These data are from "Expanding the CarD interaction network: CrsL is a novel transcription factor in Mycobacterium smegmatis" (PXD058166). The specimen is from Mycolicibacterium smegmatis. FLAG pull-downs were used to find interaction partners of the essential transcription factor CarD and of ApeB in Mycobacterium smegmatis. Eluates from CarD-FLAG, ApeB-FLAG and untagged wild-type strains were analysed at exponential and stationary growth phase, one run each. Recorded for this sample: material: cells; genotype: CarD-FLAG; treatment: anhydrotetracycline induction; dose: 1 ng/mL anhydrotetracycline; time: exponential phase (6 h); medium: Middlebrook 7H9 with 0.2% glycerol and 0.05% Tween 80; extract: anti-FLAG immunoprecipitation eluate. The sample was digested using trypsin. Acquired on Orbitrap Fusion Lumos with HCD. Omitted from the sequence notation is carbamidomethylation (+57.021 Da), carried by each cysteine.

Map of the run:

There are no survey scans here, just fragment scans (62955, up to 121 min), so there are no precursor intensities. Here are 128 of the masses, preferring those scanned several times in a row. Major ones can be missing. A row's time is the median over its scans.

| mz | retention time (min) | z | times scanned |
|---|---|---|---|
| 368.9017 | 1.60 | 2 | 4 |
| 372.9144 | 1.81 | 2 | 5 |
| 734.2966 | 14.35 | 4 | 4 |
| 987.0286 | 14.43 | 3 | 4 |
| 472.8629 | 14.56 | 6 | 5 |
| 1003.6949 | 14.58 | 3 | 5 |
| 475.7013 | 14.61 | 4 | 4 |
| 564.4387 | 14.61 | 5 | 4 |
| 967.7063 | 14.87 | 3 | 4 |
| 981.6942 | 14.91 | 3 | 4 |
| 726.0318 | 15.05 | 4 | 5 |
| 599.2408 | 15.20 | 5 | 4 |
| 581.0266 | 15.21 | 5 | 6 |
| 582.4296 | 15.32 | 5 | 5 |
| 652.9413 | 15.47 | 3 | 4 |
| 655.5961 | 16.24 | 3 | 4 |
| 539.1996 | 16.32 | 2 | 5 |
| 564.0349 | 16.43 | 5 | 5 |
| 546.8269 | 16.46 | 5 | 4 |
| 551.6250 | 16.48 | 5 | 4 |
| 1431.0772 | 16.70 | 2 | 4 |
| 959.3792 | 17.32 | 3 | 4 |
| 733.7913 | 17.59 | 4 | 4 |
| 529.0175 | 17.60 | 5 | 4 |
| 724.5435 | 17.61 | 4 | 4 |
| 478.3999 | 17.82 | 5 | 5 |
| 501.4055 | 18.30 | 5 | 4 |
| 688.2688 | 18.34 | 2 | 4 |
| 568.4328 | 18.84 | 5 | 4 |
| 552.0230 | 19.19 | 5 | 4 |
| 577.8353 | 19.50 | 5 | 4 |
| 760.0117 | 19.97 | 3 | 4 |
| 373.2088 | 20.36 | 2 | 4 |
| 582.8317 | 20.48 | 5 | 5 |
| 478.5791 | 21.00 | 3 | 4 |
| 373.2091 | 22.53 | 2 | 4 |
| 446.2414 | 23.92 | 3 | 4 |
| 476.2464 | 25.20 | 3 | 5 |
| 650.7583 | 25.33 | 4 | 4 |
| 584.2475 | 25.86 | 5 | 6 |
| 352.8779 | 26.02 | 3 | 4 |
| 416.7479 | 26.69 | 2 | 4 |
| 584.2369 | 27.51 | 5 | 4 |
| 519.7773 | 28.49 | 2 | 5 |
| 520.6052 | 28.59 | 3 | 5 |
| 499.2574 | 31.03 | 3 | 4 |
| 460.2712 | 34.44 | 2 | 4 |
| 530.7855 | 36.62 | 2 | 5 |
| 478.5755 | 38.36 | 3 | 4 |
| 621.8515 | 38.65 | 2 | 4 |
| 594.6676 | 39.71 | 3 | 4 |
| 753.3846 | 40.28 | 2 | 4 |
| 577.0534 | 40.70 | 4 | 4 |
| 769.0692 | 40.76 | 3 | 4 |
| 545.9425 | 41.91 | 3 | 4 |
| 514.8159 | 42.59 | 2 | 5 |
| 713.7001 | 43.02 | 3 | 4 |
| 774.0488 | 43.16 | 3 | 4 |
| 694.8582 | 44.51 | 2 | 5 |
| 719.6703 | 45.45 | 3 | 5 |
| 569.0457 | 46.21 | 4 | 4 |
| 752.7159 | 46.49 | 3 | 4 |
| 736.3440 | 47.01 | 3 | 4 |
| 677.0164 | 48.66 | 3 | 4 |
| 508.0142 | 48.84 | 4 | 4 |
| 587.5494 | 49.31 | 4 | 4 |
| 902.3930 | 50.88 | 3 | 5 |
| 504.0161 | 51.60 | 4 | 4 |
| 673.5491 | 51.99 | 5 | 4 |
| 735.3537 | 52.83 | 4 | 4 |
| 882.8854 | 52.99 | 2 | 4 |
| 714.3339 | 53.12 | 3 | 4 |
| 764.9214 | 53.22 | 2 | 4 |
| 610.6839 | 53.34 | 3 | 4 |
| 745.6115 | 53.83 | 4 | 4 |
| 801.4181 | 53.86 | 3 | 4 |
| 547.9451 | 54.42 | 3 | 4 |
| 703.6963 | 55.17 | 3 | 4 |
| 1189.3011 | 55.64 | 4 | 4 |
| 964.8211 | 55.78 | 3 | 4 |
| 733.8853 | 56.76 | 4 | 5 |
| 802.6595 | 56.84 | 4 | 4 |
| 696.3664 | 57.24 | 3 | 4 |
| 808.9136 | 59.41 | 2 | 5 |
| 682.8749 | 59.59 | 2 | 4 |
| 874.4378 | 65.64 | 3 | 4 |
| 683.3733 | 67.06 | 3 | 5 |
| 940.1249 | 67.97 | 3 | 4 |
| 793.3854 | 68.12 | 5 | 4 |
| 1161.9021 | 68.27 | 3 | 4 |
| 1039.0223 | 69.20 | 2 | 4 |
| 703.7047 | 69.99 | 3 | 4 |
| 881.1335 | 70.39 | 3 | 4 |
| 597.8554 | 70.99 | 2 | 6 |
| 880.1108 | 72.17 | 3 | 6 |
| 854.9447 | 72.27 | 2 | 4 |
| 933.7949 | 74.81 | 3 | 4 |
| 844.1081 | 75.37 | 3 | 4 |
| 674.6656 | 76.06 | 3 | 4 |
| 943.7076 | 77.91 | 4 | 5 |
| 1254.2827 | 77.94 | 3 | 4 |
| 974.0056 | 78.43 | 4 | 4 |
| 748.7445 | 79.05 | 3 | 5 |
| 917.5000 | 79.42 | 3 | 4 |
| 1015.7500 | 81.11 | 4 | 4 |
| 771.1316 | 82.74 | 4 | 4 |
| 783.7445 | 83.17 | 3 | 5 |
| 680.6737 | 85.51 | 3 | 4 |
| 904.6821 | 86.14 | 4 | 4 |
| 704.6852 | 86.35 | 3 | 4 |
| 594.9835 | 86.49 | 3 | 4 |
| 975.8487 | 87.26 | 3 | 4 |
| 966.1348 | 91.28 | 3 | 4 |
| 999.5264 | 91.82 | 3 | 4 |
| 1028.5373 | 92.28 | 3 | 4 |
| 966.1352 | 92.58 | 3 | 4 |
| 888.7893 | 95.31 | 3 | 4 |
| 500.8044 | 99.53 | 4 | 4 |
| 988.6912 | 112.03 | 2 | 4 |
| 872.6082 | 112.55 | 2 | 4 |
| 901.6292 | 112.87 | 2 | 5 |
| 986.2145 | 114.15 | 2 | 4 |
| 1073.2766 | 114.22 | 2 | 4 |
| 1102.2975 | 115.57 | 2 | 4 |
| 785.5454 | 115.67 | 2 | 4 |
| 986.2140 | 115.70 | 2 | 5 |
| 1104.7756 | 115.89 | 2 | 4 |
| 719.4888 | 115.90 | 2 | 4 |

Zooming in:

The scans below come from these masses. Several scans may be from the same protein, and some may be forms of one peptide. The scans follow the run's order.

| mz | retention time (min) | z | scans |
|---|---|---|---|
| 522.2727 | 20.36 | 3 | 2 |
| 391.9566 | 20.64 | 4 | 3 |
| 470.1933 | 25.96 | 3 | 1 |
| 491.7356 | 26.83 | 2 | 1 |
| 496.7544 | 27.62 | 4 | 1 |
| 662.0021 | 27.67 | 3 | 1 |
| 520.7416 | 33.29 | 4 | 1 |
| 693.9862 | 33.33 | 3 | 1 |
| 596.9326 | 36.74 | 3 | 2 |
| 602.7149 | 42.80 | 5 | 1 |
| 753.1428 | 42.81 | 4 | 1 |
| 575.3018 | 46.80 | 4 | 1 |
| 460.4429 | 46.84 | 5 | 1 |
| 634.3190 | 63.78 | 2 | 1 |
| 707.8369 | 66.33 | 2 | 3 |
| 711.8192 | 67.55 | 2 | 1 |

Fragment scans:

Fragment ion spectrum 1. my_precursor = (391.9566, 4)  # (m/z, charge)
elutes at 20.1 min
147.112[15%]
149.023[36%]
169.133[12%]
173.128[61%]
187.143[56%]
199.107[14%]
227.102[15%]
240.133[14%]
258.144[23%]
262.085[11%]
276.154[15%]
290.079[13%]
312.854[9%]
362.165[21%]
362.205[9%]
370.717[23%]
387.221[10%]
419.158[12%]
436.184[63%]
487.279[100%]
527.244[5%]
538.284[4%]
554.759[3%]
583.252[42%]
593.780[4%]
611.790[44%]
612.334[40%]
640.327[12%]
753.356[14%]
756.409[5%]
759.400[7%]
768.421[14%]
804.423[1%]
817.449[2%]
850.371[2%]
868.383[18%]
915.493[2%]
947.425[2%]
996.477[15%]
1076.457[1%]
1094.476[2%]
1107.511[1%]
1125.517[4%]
Best hit: TLKPEKDGLFCEK (high)
Annotation: 147.112: y1; 187.143: a2; 199.107: int(PE-CO); 227.102: int(PE); 258.144: y2-H2O; 262.085: int(CE-CO); 276.154: y2; 290.079: int(CE); 419.158: y3-NH3; 436.184: y3; 527.244: int(PEKDG); 583.252: y4; 611.790: y10^2+; 640.327: int(PEKDGL); 753.356: y6; 850.371: y7-H2O; 868.383: y7; 996.477: y8; 1107.511: y9-H2O; 1125.517: y9

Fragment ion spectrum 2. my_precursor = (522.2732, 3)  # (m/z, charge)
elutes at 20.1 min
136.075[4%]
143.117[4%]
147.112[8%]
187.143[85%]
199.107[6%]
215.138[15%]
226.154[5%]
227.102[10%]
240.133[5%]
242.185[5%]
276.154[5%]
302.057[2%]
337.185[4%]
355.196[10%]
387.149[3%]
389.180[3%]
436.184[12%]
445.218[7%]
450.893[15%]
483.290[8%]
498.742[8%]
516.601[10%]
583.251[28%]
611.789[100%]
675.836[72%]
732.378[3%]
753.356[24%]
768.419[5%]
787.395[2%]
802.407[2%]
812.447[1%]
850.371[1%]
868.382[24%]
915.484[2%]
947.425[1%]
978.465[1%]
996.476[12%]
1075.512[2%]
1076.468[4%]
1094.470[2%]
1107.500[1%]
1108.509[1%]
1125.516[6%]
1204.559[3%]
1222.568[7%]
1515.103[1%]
Same neutral mass as scan 1, in a different charge state and at about the same time. Shared peaks include that scan's y2, y3, y4, y6, y7, y8, y9 and y10^2+.
Best hit: TLKPEKDGLFCEK (high)
Annotation: 147.112: y1; 187.143: a2; 199.107: int(PE-CO); 215.138: b2; 226.154: int(KP); 227.102: int(PE); 242.185: int(LK); 276.154: y2; 337.185: int(KPE-H2O); 355.196: int(KPE); 436.184: y3; 450.893: y11^3+; 483.290: int(KPEK); 498.742: y8^2+; 583.251: y4; 611.789: y10^2+; 675.836: y11^2+; 732.378: y12^2+; 753.356: y6; 812.447: b7; 850.371: y7-H2O; 868.382: y7; 978.465: y8-H2O; 996.476: y8; 1107.500: y9-H2O; 1108.509: y9-H2O isotope; 1125.516: y9; 1204.559: y10-H2O; 1222.568: y10

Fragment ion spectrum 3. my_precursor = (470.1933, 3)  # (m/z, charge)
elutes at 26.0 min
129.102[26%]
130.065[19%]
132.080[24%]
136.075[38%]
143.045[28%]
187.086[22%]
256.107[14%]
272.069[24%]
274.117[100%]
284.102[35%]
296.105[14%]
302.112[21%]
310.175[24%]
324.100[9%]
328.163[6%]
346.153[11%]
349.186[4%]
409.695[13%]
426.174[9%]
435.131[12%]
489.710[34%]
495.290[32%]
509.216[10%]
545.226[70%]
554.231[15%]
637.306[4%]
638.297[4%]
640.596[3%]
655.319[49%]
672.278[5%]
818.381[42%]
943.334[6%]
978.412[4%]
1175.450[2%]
Best hit: DWECYCGKYK (high)
Annotation: 129.102: y1-H2O; 136.075: immonium Y; 274.117: a2; 284.102: b2-H2O; 296.105: int(CY-CO); 302.112: b2; 310.175: y2; 324.100: int(CY); 328.163: y5^2+; 346.153: int(CGK); 349.186: int(GKY); 409.695: y6^2+; 489.710: y7^2+; 495.290: y4; 509.216: int(YCGK); 545.226: y8-H2O^2+; 554.231: y8^2+; 638.297: y5-NH3; 655.319: y5; 818.381: y6; 978.412: y7

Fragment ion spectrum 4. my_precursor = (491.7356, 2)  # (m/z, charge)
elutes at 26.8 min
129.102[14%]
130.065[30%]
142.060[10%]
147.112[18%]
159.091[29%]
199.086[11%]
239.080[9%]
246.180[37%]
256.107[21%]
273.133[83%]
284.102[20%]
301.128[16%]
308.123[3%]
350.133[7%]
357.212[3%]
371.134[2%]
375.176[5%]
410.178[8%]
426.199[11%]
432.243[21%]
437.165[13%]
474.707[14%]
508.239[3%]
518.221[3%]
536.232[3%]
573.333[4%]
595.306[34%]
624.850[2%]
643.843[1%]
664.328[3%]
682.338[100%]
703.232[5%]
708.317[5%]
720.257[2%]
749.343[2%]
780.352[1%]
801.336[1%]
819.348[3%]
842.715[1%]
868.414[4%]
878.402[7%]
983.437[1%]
Best hit: NWSYGEVK (high)
Annotation: 129.102: y1-H2O; 147.112: y1; 159.091: immonium W; 246.180: y2; 273.133: a2; 284.102: b2-NH3; 301.128: b2; 308.123: int(SYG); 350.133: int(YGE); 357.212: y3-H2O; 371.134: b3-NH3; 426.199: y7-NH3^2+; 432.243: y4; 437.165: int(SYGE); 595.306: y5; 664.328: y6-H2O; 682.338: y6; 720.257: b6-NH3; 868.414: y7

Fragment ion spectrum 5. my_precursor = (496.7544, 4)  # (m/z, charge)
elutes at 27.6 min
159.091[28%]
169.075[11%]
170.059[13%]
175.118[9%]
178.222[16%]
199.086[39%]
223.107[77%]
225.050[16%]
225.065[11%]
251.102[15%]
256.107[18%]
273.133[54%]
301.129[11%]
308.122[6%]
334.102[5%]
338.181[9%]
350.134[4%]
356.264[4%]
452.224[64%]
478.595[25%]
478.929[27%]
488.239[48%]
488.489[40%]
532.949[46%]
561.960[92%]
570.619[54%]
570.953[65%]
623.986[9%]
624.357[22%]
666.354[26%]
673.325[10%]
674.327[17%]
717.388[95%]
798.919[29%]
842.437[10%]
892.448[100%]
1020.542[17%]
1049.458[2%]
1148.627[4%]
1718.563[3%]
Best hit: NWSYGEVKKPETINYR (high)
Annotation: 159.091: immonium W; 175.118: y1; 223.107: int(SY-CO); 251.102: int(SY); 273.133: a2; 301.129: b2; 308.122: int(SYG); 338.181: y2; 350.134: int(YGE); 356.264: int(VKK); 452.224: y3; 478.595: y12^3+; 478.929: y12^3+ isotope; 532.949: y13^3+; 561.960: y14^3+; 623.986: y15^3+; 624.357: y10^2+; 666.354: y5; 717.388: y12^2+; 798.919: y13^2+; 842.437: y14^2+; 892.448: y7; 1020.542: y8; 1148.627: y9

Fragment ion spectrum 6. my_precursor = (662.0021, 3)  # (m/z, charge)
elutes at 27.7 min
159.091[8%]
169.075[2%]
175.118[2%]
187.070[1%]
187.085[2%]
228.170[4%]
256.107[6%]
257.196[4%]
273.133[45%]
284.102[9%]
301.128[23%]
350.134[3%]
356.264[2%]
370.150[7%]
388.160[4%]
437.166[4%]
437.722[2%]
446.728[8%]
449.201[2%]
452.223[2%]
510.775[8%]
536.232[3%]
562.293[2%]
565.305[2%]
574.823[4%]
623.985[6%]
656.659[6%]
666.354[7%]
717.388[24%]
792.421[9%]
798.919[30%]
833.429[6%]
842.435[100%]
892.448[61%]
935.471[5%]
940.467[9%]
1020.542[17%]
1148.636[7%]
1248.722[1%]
The same neutral mass as scan 5, at another charge and at about the same time. Shared peaks include scan 5's y5, y7, y8, y9, y12^2+, y13^2+, y14^2+ and y15^3+.
Best hit: NWSYGEVKKPETINYR (high)
Annotation: 159.091: immonium W; 175.118: y1; 187.070: int(GE); 228.170: int(VK); 257.196: int(KK); 273.133: a2; 284.102: b2-NH3; 301.128: b2; 350.134: int(YGE); 356.264: int(VKK); 370.150: b3-H2O; 388.160: b3; 437.166: int(SYGE); 437.722: y7-H2O^2+; 446.728: y7^2+; 449.201: int(YGEV); 452.223: y3; 510.775: y8^2+; 565.305: y4; 574.823: y9^2+; 623.985: y15^3+; 666.354: y5; 717.388: y12^2+; 798.919: y13^2+; 833.429: y14-H2O^2+; 842.435: y14^2+; 892.448: y7; 935.471: y15^2+; 1020.542: y8; 1148.636: y9

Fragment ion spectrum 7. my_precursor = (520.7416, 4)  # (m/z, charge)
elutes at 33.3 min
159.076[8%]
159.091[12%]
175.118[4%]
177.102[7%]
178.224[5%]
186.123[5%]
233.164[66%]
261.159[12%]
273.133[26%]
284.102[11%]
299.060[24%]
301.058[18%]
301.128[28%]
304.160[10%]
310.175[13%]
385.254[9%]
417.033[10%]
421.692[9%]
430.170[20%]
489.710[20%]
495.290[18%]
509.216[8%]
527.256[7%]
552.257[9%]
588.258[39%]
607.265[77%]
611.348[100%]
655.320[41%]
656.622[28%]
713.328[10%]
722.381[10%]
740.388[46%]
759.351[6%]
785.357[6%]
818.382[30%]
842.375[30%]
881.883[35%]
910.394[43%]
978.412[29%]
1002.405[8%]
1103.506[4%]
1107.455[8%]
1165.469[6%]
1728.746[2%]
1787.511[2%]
Compared with scan 3, this peptide measures about 671.38 Da heavier. Recurring here: scan 3's y2, y4, y5, y6, y7 and y7^2+.
Best hit: IFGPTRDWECYCGKYK (high)
Annotation: 159.091: immonium W; 186.123: int(GK); 233.164: a2; 261.159: b2; 310.175: y2; 489.710: y7^2+; 495.290: y4; 509.216: int(YCGK); 588.258: y13^3+; 607.265: y14^3+; 655.320: y5; 785.357: int(PTRDWE); 818.382: y6; 881.883: y13^2+; 910.394: y14^2+; 978.412: y7; 1107.455: y8

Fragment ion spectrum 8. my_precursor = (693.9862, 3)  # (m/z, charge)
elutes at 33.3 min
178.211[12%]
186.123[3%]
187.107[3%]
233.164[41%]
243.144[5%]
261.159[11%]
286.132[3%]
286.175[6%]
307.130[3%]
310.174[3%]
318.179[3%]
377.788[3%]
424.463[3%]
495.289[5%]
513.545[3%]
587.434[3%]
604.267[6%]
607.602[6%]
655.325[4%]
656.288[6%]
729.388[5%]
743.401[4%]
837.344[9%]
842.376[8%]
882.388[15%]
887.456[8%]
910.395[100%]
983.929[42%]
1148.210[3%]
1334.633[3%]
Same neutral mass as scan 7, at another charge and at about the same time. Shared peaks include scan 7's b2, y2, y4, y5 and y14^2+.
Best hit: IFGPTRDWECYCGKYK (fairly high)
Annotation: 186.123: int(GK); 233.164: a2; 261.159: b2; 310.174: y2; 318.179: b3; 495.289: y4; 655.325: y5; 656.288: y15^3+; 910.395: y14^2+; 983.929: y15^2+

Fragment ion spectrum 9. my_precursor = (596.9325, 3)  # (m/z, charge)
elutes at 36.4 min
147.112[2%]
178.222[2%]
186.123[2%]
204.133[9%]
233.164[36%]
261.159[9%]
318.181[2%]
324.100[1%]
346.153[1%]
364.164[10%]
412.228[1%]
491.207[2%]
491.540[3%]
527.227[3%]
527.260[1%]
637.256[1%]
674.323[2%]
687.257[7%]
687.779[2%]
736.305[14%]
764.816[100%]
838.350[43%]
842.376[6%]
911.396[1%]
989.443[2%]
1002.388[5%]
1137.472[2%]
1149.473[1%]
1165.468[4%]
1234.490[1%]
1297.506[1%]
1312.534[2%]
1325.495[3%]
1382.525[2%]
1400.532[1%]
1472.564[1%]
Against scan 8, this peptide measures about 291.16 Da lighter. Shared peaks include scan 8's b2 and b3. Moved by the same mass, divided by the ion's charge: scan 8's y4 to 204.133 (y2 here), y5 to 364.164 (y3 here), y14^2+ to 764.816 (y12^2+ here), y15^2+ to 838.350 (y13^2+ here).
Best hit: IFGPTRDWECYCGK (high)
Annotation: 147.112: y1; 186.123: y2-H2O; 204.133: y2; 233.164: a2; 261.159: b2; 318.181: b3; 324.100: int(CY); 346.153: y3-H2O; 364.164: y3; 412.228: int(GPTR); 491.207: y11^3+; 491.540: y11^3+ isotope; 527.227: y4; 637.256: y9^2+; 687.257: y5; 687.779: y10^2+; 736.305: y11^2+; 764.816: y12^2+; 838.350: y13^2+

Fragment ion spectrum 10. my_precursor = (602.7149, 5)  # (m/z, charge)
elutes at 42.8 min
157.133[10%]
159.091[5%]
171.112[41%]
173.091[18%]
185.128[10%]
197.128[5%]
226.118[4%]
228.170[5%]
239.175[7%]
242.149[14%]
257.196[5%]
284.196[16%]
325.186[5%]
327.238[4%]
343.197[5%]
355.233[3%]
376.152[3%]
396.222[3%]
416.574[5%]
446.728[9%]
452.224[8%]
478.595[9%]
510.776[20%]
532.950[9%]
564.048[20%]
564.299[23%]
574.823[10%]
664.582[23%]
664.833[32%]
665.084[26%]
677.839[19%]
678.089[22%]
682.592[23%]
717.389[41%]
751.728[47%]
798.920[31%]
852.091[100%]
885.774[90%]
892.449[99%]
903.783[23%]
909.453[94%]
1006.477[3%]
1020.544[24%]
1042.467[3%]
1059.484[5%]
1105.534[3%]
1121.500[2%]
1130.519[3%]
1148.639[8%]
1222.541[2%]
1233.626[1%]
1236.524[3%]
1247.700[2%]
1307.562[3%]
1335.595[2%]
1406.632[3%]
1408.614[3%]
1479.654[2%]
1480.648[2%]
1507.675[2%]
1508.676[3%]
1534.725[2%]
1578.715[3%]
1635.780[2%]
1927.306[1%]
Relative to scan 5, this peptide measures about 1025.55 Da heavier. The peaks in common include that scan's y3, y7, y8, y9, y12^2+, y12^3+, y13^2+ and y13^3+.
Best hit: IGLATADDIRNWSYGEVKKPETINYR (fairly high)
Annotation: 157.133: int(LA-CO); 159.091: immonium W; 171.112: b2; 173.091: int(AT); 185.128: int(LA); 228.170: int(VK); 242.149: int(GLA); 257.196: int(KK); 284.196: b3; 327.238: a4; 343.197: int(GLAT); 355.233: b4; 416.574: y10^3+; 446.728: y7^2+; 452.224: y3; 478.595: y12^3+; 510.776: y8^2+; 532.950: y13^3+; 574.823: y9^2+; 717.389: y12^2+; 751.728: y18^3+; 798.920: y13^2+; 852.091: y21^3+; 885.774: y22^3+; 892.449: y7; 909.453: y23^3+; 1020.544: y8; 1148.639: y9; 1247.700: y10

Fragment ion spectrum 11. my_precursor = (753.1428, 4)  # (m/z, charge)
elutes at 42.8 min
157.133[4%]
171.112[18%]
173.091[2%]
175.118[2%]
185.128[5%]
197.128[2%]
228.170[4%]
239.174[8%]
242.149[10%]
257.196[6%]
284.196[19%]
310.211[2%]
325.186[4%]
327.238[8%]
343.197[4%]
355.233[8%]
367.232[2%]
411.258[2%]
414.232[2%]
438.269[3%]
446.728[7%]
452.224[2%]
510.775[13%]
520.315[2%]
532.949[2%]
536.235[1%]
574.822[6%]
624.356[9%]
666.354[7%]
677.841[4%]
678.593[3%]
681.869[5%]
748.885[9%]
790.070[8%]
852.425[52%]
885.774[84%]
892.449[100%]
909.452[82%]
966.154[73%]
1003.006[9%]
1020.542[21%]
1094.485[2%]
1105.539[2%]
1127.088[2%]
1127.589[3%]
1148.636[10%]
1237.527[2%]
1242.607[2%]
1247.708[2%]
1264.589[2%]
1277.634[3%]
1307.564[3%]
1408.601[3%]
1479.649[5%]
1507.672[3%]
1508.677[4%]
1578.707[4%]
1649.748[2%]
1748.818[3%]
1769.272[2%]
The same neutral mass as scan 10, in a different charge state and at about the same time. Shared peaks include scan 10's y8, y8^2+, y9, y9^2+, y10, y13^3+, y22^3+ and y23^3+.
Best hit: IGLATADDIRNWSYGEVKKPETINYR (high)
Annotation: 157.133: int(LA-CO); 171.112: b2; 173.091: int(AT); 175.118: y1; 185.128: int(LA); 228.170: int(VK); 242.149: int(GLA); 257.196: int(KK); 284.196: b3; 327.238: a4; 343.197: int(GLAT); 355.233: b4; 414.232: int(GEVK); 438.269: b5-H2O; 446.728: y7^2+; 452.224: y3; 510.775: y8^2+; 532.949: y13^3+; 574.822: y9^2+; 624.356: y10^2+; 666.354: y5; 748.885: precursor-NH3^4+; 790.070: y19^3+; 885.774: y22^3+; 892.449: y7; 909.452: y23^3+; 966.154: y25^3+; 1020.542: y8; 1127.088: y18^2+; 1127.589: y18^2+ isotope; 1148.636: y9; 1247.708: y10; 1277.634: y21^2+

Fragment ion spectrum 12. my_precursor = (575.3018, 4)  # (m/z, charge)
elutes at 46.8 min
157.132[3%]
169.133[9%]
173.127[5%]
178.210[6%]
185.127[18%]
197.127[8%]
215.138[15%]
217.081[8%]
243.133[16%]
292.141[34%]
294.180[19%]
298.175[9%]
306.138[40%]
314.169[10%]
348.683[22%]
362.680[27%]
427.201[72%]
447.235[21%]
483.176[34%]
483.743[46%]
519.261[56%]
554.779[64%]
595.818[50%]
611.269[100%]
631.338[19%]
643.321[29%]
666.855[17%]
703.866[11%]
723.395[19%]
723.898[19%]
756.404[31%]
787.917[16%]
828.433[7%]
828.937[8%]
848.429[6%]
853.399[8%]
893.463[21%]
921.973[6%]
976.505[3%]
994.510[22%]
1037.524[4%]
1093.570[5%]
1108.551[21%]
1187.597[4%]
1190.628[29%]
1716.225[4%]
Best hit: ERMGHIELAAPVTHIWYFK (high)
Annotation: 157.132: int(LA-CO); 169.133: int(PV-CO); 185.127: int(LA); 197.127: int(PV); 215.138: int(IE-CO); 243.133: int(IE); 294.180: y2; 298.175: int(PVT); 306.138: b5^2+; 314.169: int(ELA); 362.680: b6^2+; 427.201: b7^2+; 447.235: y6^2+; 483.743: b8^2+; 519.261: b9^2+; 554.779: b10^2+; 595.818: y9^2+; 611.269: b5; 631.338: y10^2+; 643.321: y4; 666.855: y11^2+; 723.395: y12^2+; 723.898: y12^2+ isotope; 756.404: y5; 787.917: y13^2+; 828.433: b15^2+; 828.937: b15^2+ isotope; 853.399: b7; 893.463: y6; 976.505: y7-H2O; 994.510: y7; 1037.524: b9; 1093.570: y8; 1108.551: b10; 1187.597: b11-H2O; 1190.628: y9

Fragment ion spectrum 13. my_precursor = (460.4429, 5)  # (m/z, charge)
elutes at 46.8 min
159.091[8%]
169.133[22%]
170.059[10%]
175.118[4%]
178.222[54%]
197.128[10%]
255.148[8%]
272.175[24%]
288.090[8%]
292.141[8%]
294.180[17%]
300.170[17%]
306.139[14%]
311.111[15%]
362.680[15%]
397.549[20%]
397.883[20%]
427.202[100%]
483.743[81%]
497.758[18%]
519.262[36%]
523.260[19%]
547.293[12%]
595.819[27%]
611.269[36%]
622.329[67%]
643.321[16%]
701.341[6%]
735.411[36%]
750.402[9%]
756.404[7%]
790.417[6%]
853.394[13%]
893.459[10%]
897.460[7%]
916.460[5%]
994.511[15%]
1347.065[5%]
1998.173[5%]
Same neutral mass as scan 12, at another charge and at about the same time. The peaks in common include that scan's b8^2+, b9^2+, y2, y4, y5, y6, y7 and y9^2+.
Best hit: ERMGHIELAAPVTHIWYFK (high)
Annotation: 159.091: immonium W; 169.133: int(PV-CO); 197.128: int(PV); 272.175: int(IW-CO); 294.180: y2; 300.170: int(IW); 306.139: b5^2+; 362.680: b6^2+; 397.549: y9^3+; 397.883: y9^3+ isotope; 427.202: b7^2+; 483.743: b8^2+; 497.758: y7^2+; 519.262: b9^2+; 547.293: y8^2+; 595.819: y9^2+; 611.269: b5; 622.329: y10-H2O^2+; 643.321: y4; 756.404: y5; 853.394: b7; 893.459: y6; 994.511: y7

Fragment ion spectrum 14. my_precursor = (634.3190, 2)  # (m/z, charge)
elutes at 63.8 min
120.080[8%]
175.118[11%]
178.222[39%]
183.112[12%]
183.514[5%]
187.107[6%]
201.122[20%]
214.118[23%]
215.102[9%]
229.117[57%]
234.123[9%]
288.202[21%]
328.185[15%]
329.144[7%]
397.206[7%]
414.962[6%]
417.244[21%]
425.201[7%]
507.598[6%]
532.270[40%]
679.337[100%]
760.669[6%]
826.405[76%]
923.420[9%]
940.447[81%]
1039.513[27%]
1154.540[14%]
Best hit: LDVNFFDELR (high)
Annotation: 120.080: immonium F; 175.118: y1; 187.107: int(DV-CO); 201.122: a2; 214.118: int(VN); 215.102: int(DV); 229.117: b2; 288.202: y2; 328.185: b3; 329.144: int(DVN); 417.244: y3; 425.201: b4-NH3; 532.270: y4; 679.337: y5; 826.405: y6; 923.420: y7-NH3; 940.447: y7; 1039.513: y8; 1154.540: y9

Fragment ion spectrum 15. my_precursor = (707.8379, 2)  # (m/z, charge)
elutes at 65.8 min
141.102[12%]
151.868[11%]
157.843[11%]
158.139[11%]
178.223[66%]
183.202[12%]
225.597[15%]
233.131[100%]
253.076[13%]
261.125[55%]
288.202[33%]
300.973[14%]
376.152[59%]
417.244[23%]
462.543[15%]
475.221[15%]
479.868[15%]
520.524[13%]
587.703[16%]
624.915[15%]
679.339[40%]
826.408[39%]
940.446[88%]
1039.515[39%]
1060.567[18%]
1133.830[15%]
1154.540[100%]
Compared with scan 14, the neutral mass is about 147.04 Da heavier. Shared peaks include that scan's y2, y3, y5, y6, y7, y8 and y9. Moved by the same mass: that scan's b2 to 376.152 (b3 here), b3 to 475.221 (b4 here).
Best hit: M[+15.9949]LDVNFFDELR (high)
Annotation: 233.131: a2; 261.125: b2; 288.202: y2; 376.152: b3; 417.244: y3; 475.221: b4; 679.339: y5; 826.408: y6; 940.446: y7; 1039.515: y8; 1154.540: y9

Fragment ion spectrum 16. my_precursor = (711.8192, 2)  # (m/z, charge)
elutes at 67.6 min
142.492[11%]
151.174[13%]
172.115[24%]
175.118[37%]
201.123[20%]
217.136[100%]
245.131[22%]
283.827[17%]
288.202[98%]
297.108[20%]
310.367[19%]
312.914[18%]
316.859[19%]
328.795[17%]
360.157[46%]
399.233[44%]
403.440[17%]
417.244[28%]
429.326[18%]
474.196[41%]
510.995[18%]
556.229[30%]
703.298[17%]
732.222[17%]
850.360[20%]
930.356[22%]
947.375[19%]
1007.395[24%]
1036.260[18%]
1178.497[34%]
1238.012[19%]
Compared with scan 14, this peptide measures about 155.00 Da heavier. Recurring here: that scan's y1, y2 and y3.
Best hit: MLDVNFFDELR with an aluminium ion in place of three protons (+23.958 Da) (unlocalised) (fairly high)
Annotation: 175.118: y1; 217.136: a2; 245.131: b2; 288.202: y2; 360.157: b3; 399.233: y3-H2O; 417.244: y3; 474.196: y7-NH3^2+; 556.229: y4; 703.298: y5; 850.360: y6; 947.375: y7-NH3; 1178.497: y9

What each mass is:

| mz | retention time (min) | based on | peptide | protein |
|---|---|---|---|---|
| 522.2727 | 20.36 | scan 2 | TLKPEKDGLFCEK | rpoC |
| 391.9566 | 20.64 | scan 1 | TLKPEKDGLFCEK | rpoC |
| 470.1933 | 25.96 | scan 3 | DWECYCGKYK | rpoC |
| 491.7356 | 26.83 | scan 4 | NWSYGEVK | rpoC |
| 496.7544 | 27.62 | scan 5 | NWSYGEVKKPETINYR | rpoC |
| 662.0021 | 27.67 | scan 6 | NWSYGEVKKPETINYR | rpoC |
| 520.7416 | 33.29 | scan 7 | IFGPTRDWECYCGKYK | rpoC |
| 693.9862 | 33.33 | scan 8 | IFGPTRDWECYCGKYK | rpoC |
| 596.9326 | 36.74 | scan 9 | IFGPTRDWECYCGK | rpoC |
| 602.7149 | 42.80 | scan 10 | IGLATADDIRNWSYGEVKKPETINYR | rpoC |
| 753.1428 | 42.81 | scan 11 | IGLATADDIRNWSYGEVKKPETINYR | rpoC |
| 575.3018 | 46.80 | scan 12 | ERMGHIELAAPVTHIWYFK | rpoC |
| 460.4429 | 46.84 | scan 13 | ERMGHIELAAPVTHIWYFK | rpoC |
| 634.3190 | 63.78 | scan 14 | LDVNFFDELR | rpoC |
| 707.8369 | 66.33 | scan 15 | M[+15.9949]LDVNFFDELR | rpoC |
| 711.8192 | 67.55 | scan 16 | MLDVNFFDELR and an aluminium ion in place of three protons (+23.958 Da), position not fixed by the fragments | rpoC |

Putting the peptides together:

- Scans 1, 2, 3, 4, 5, 6, 7, 8, 9, 10, 11, 12, 13, 14, 15 and 16: 10 peptides of DNA-directed RNA polymerase subunit beta' (rpoC, A0QS66). These scans cover residues 1-66 and 90-108 of its 1317 residues.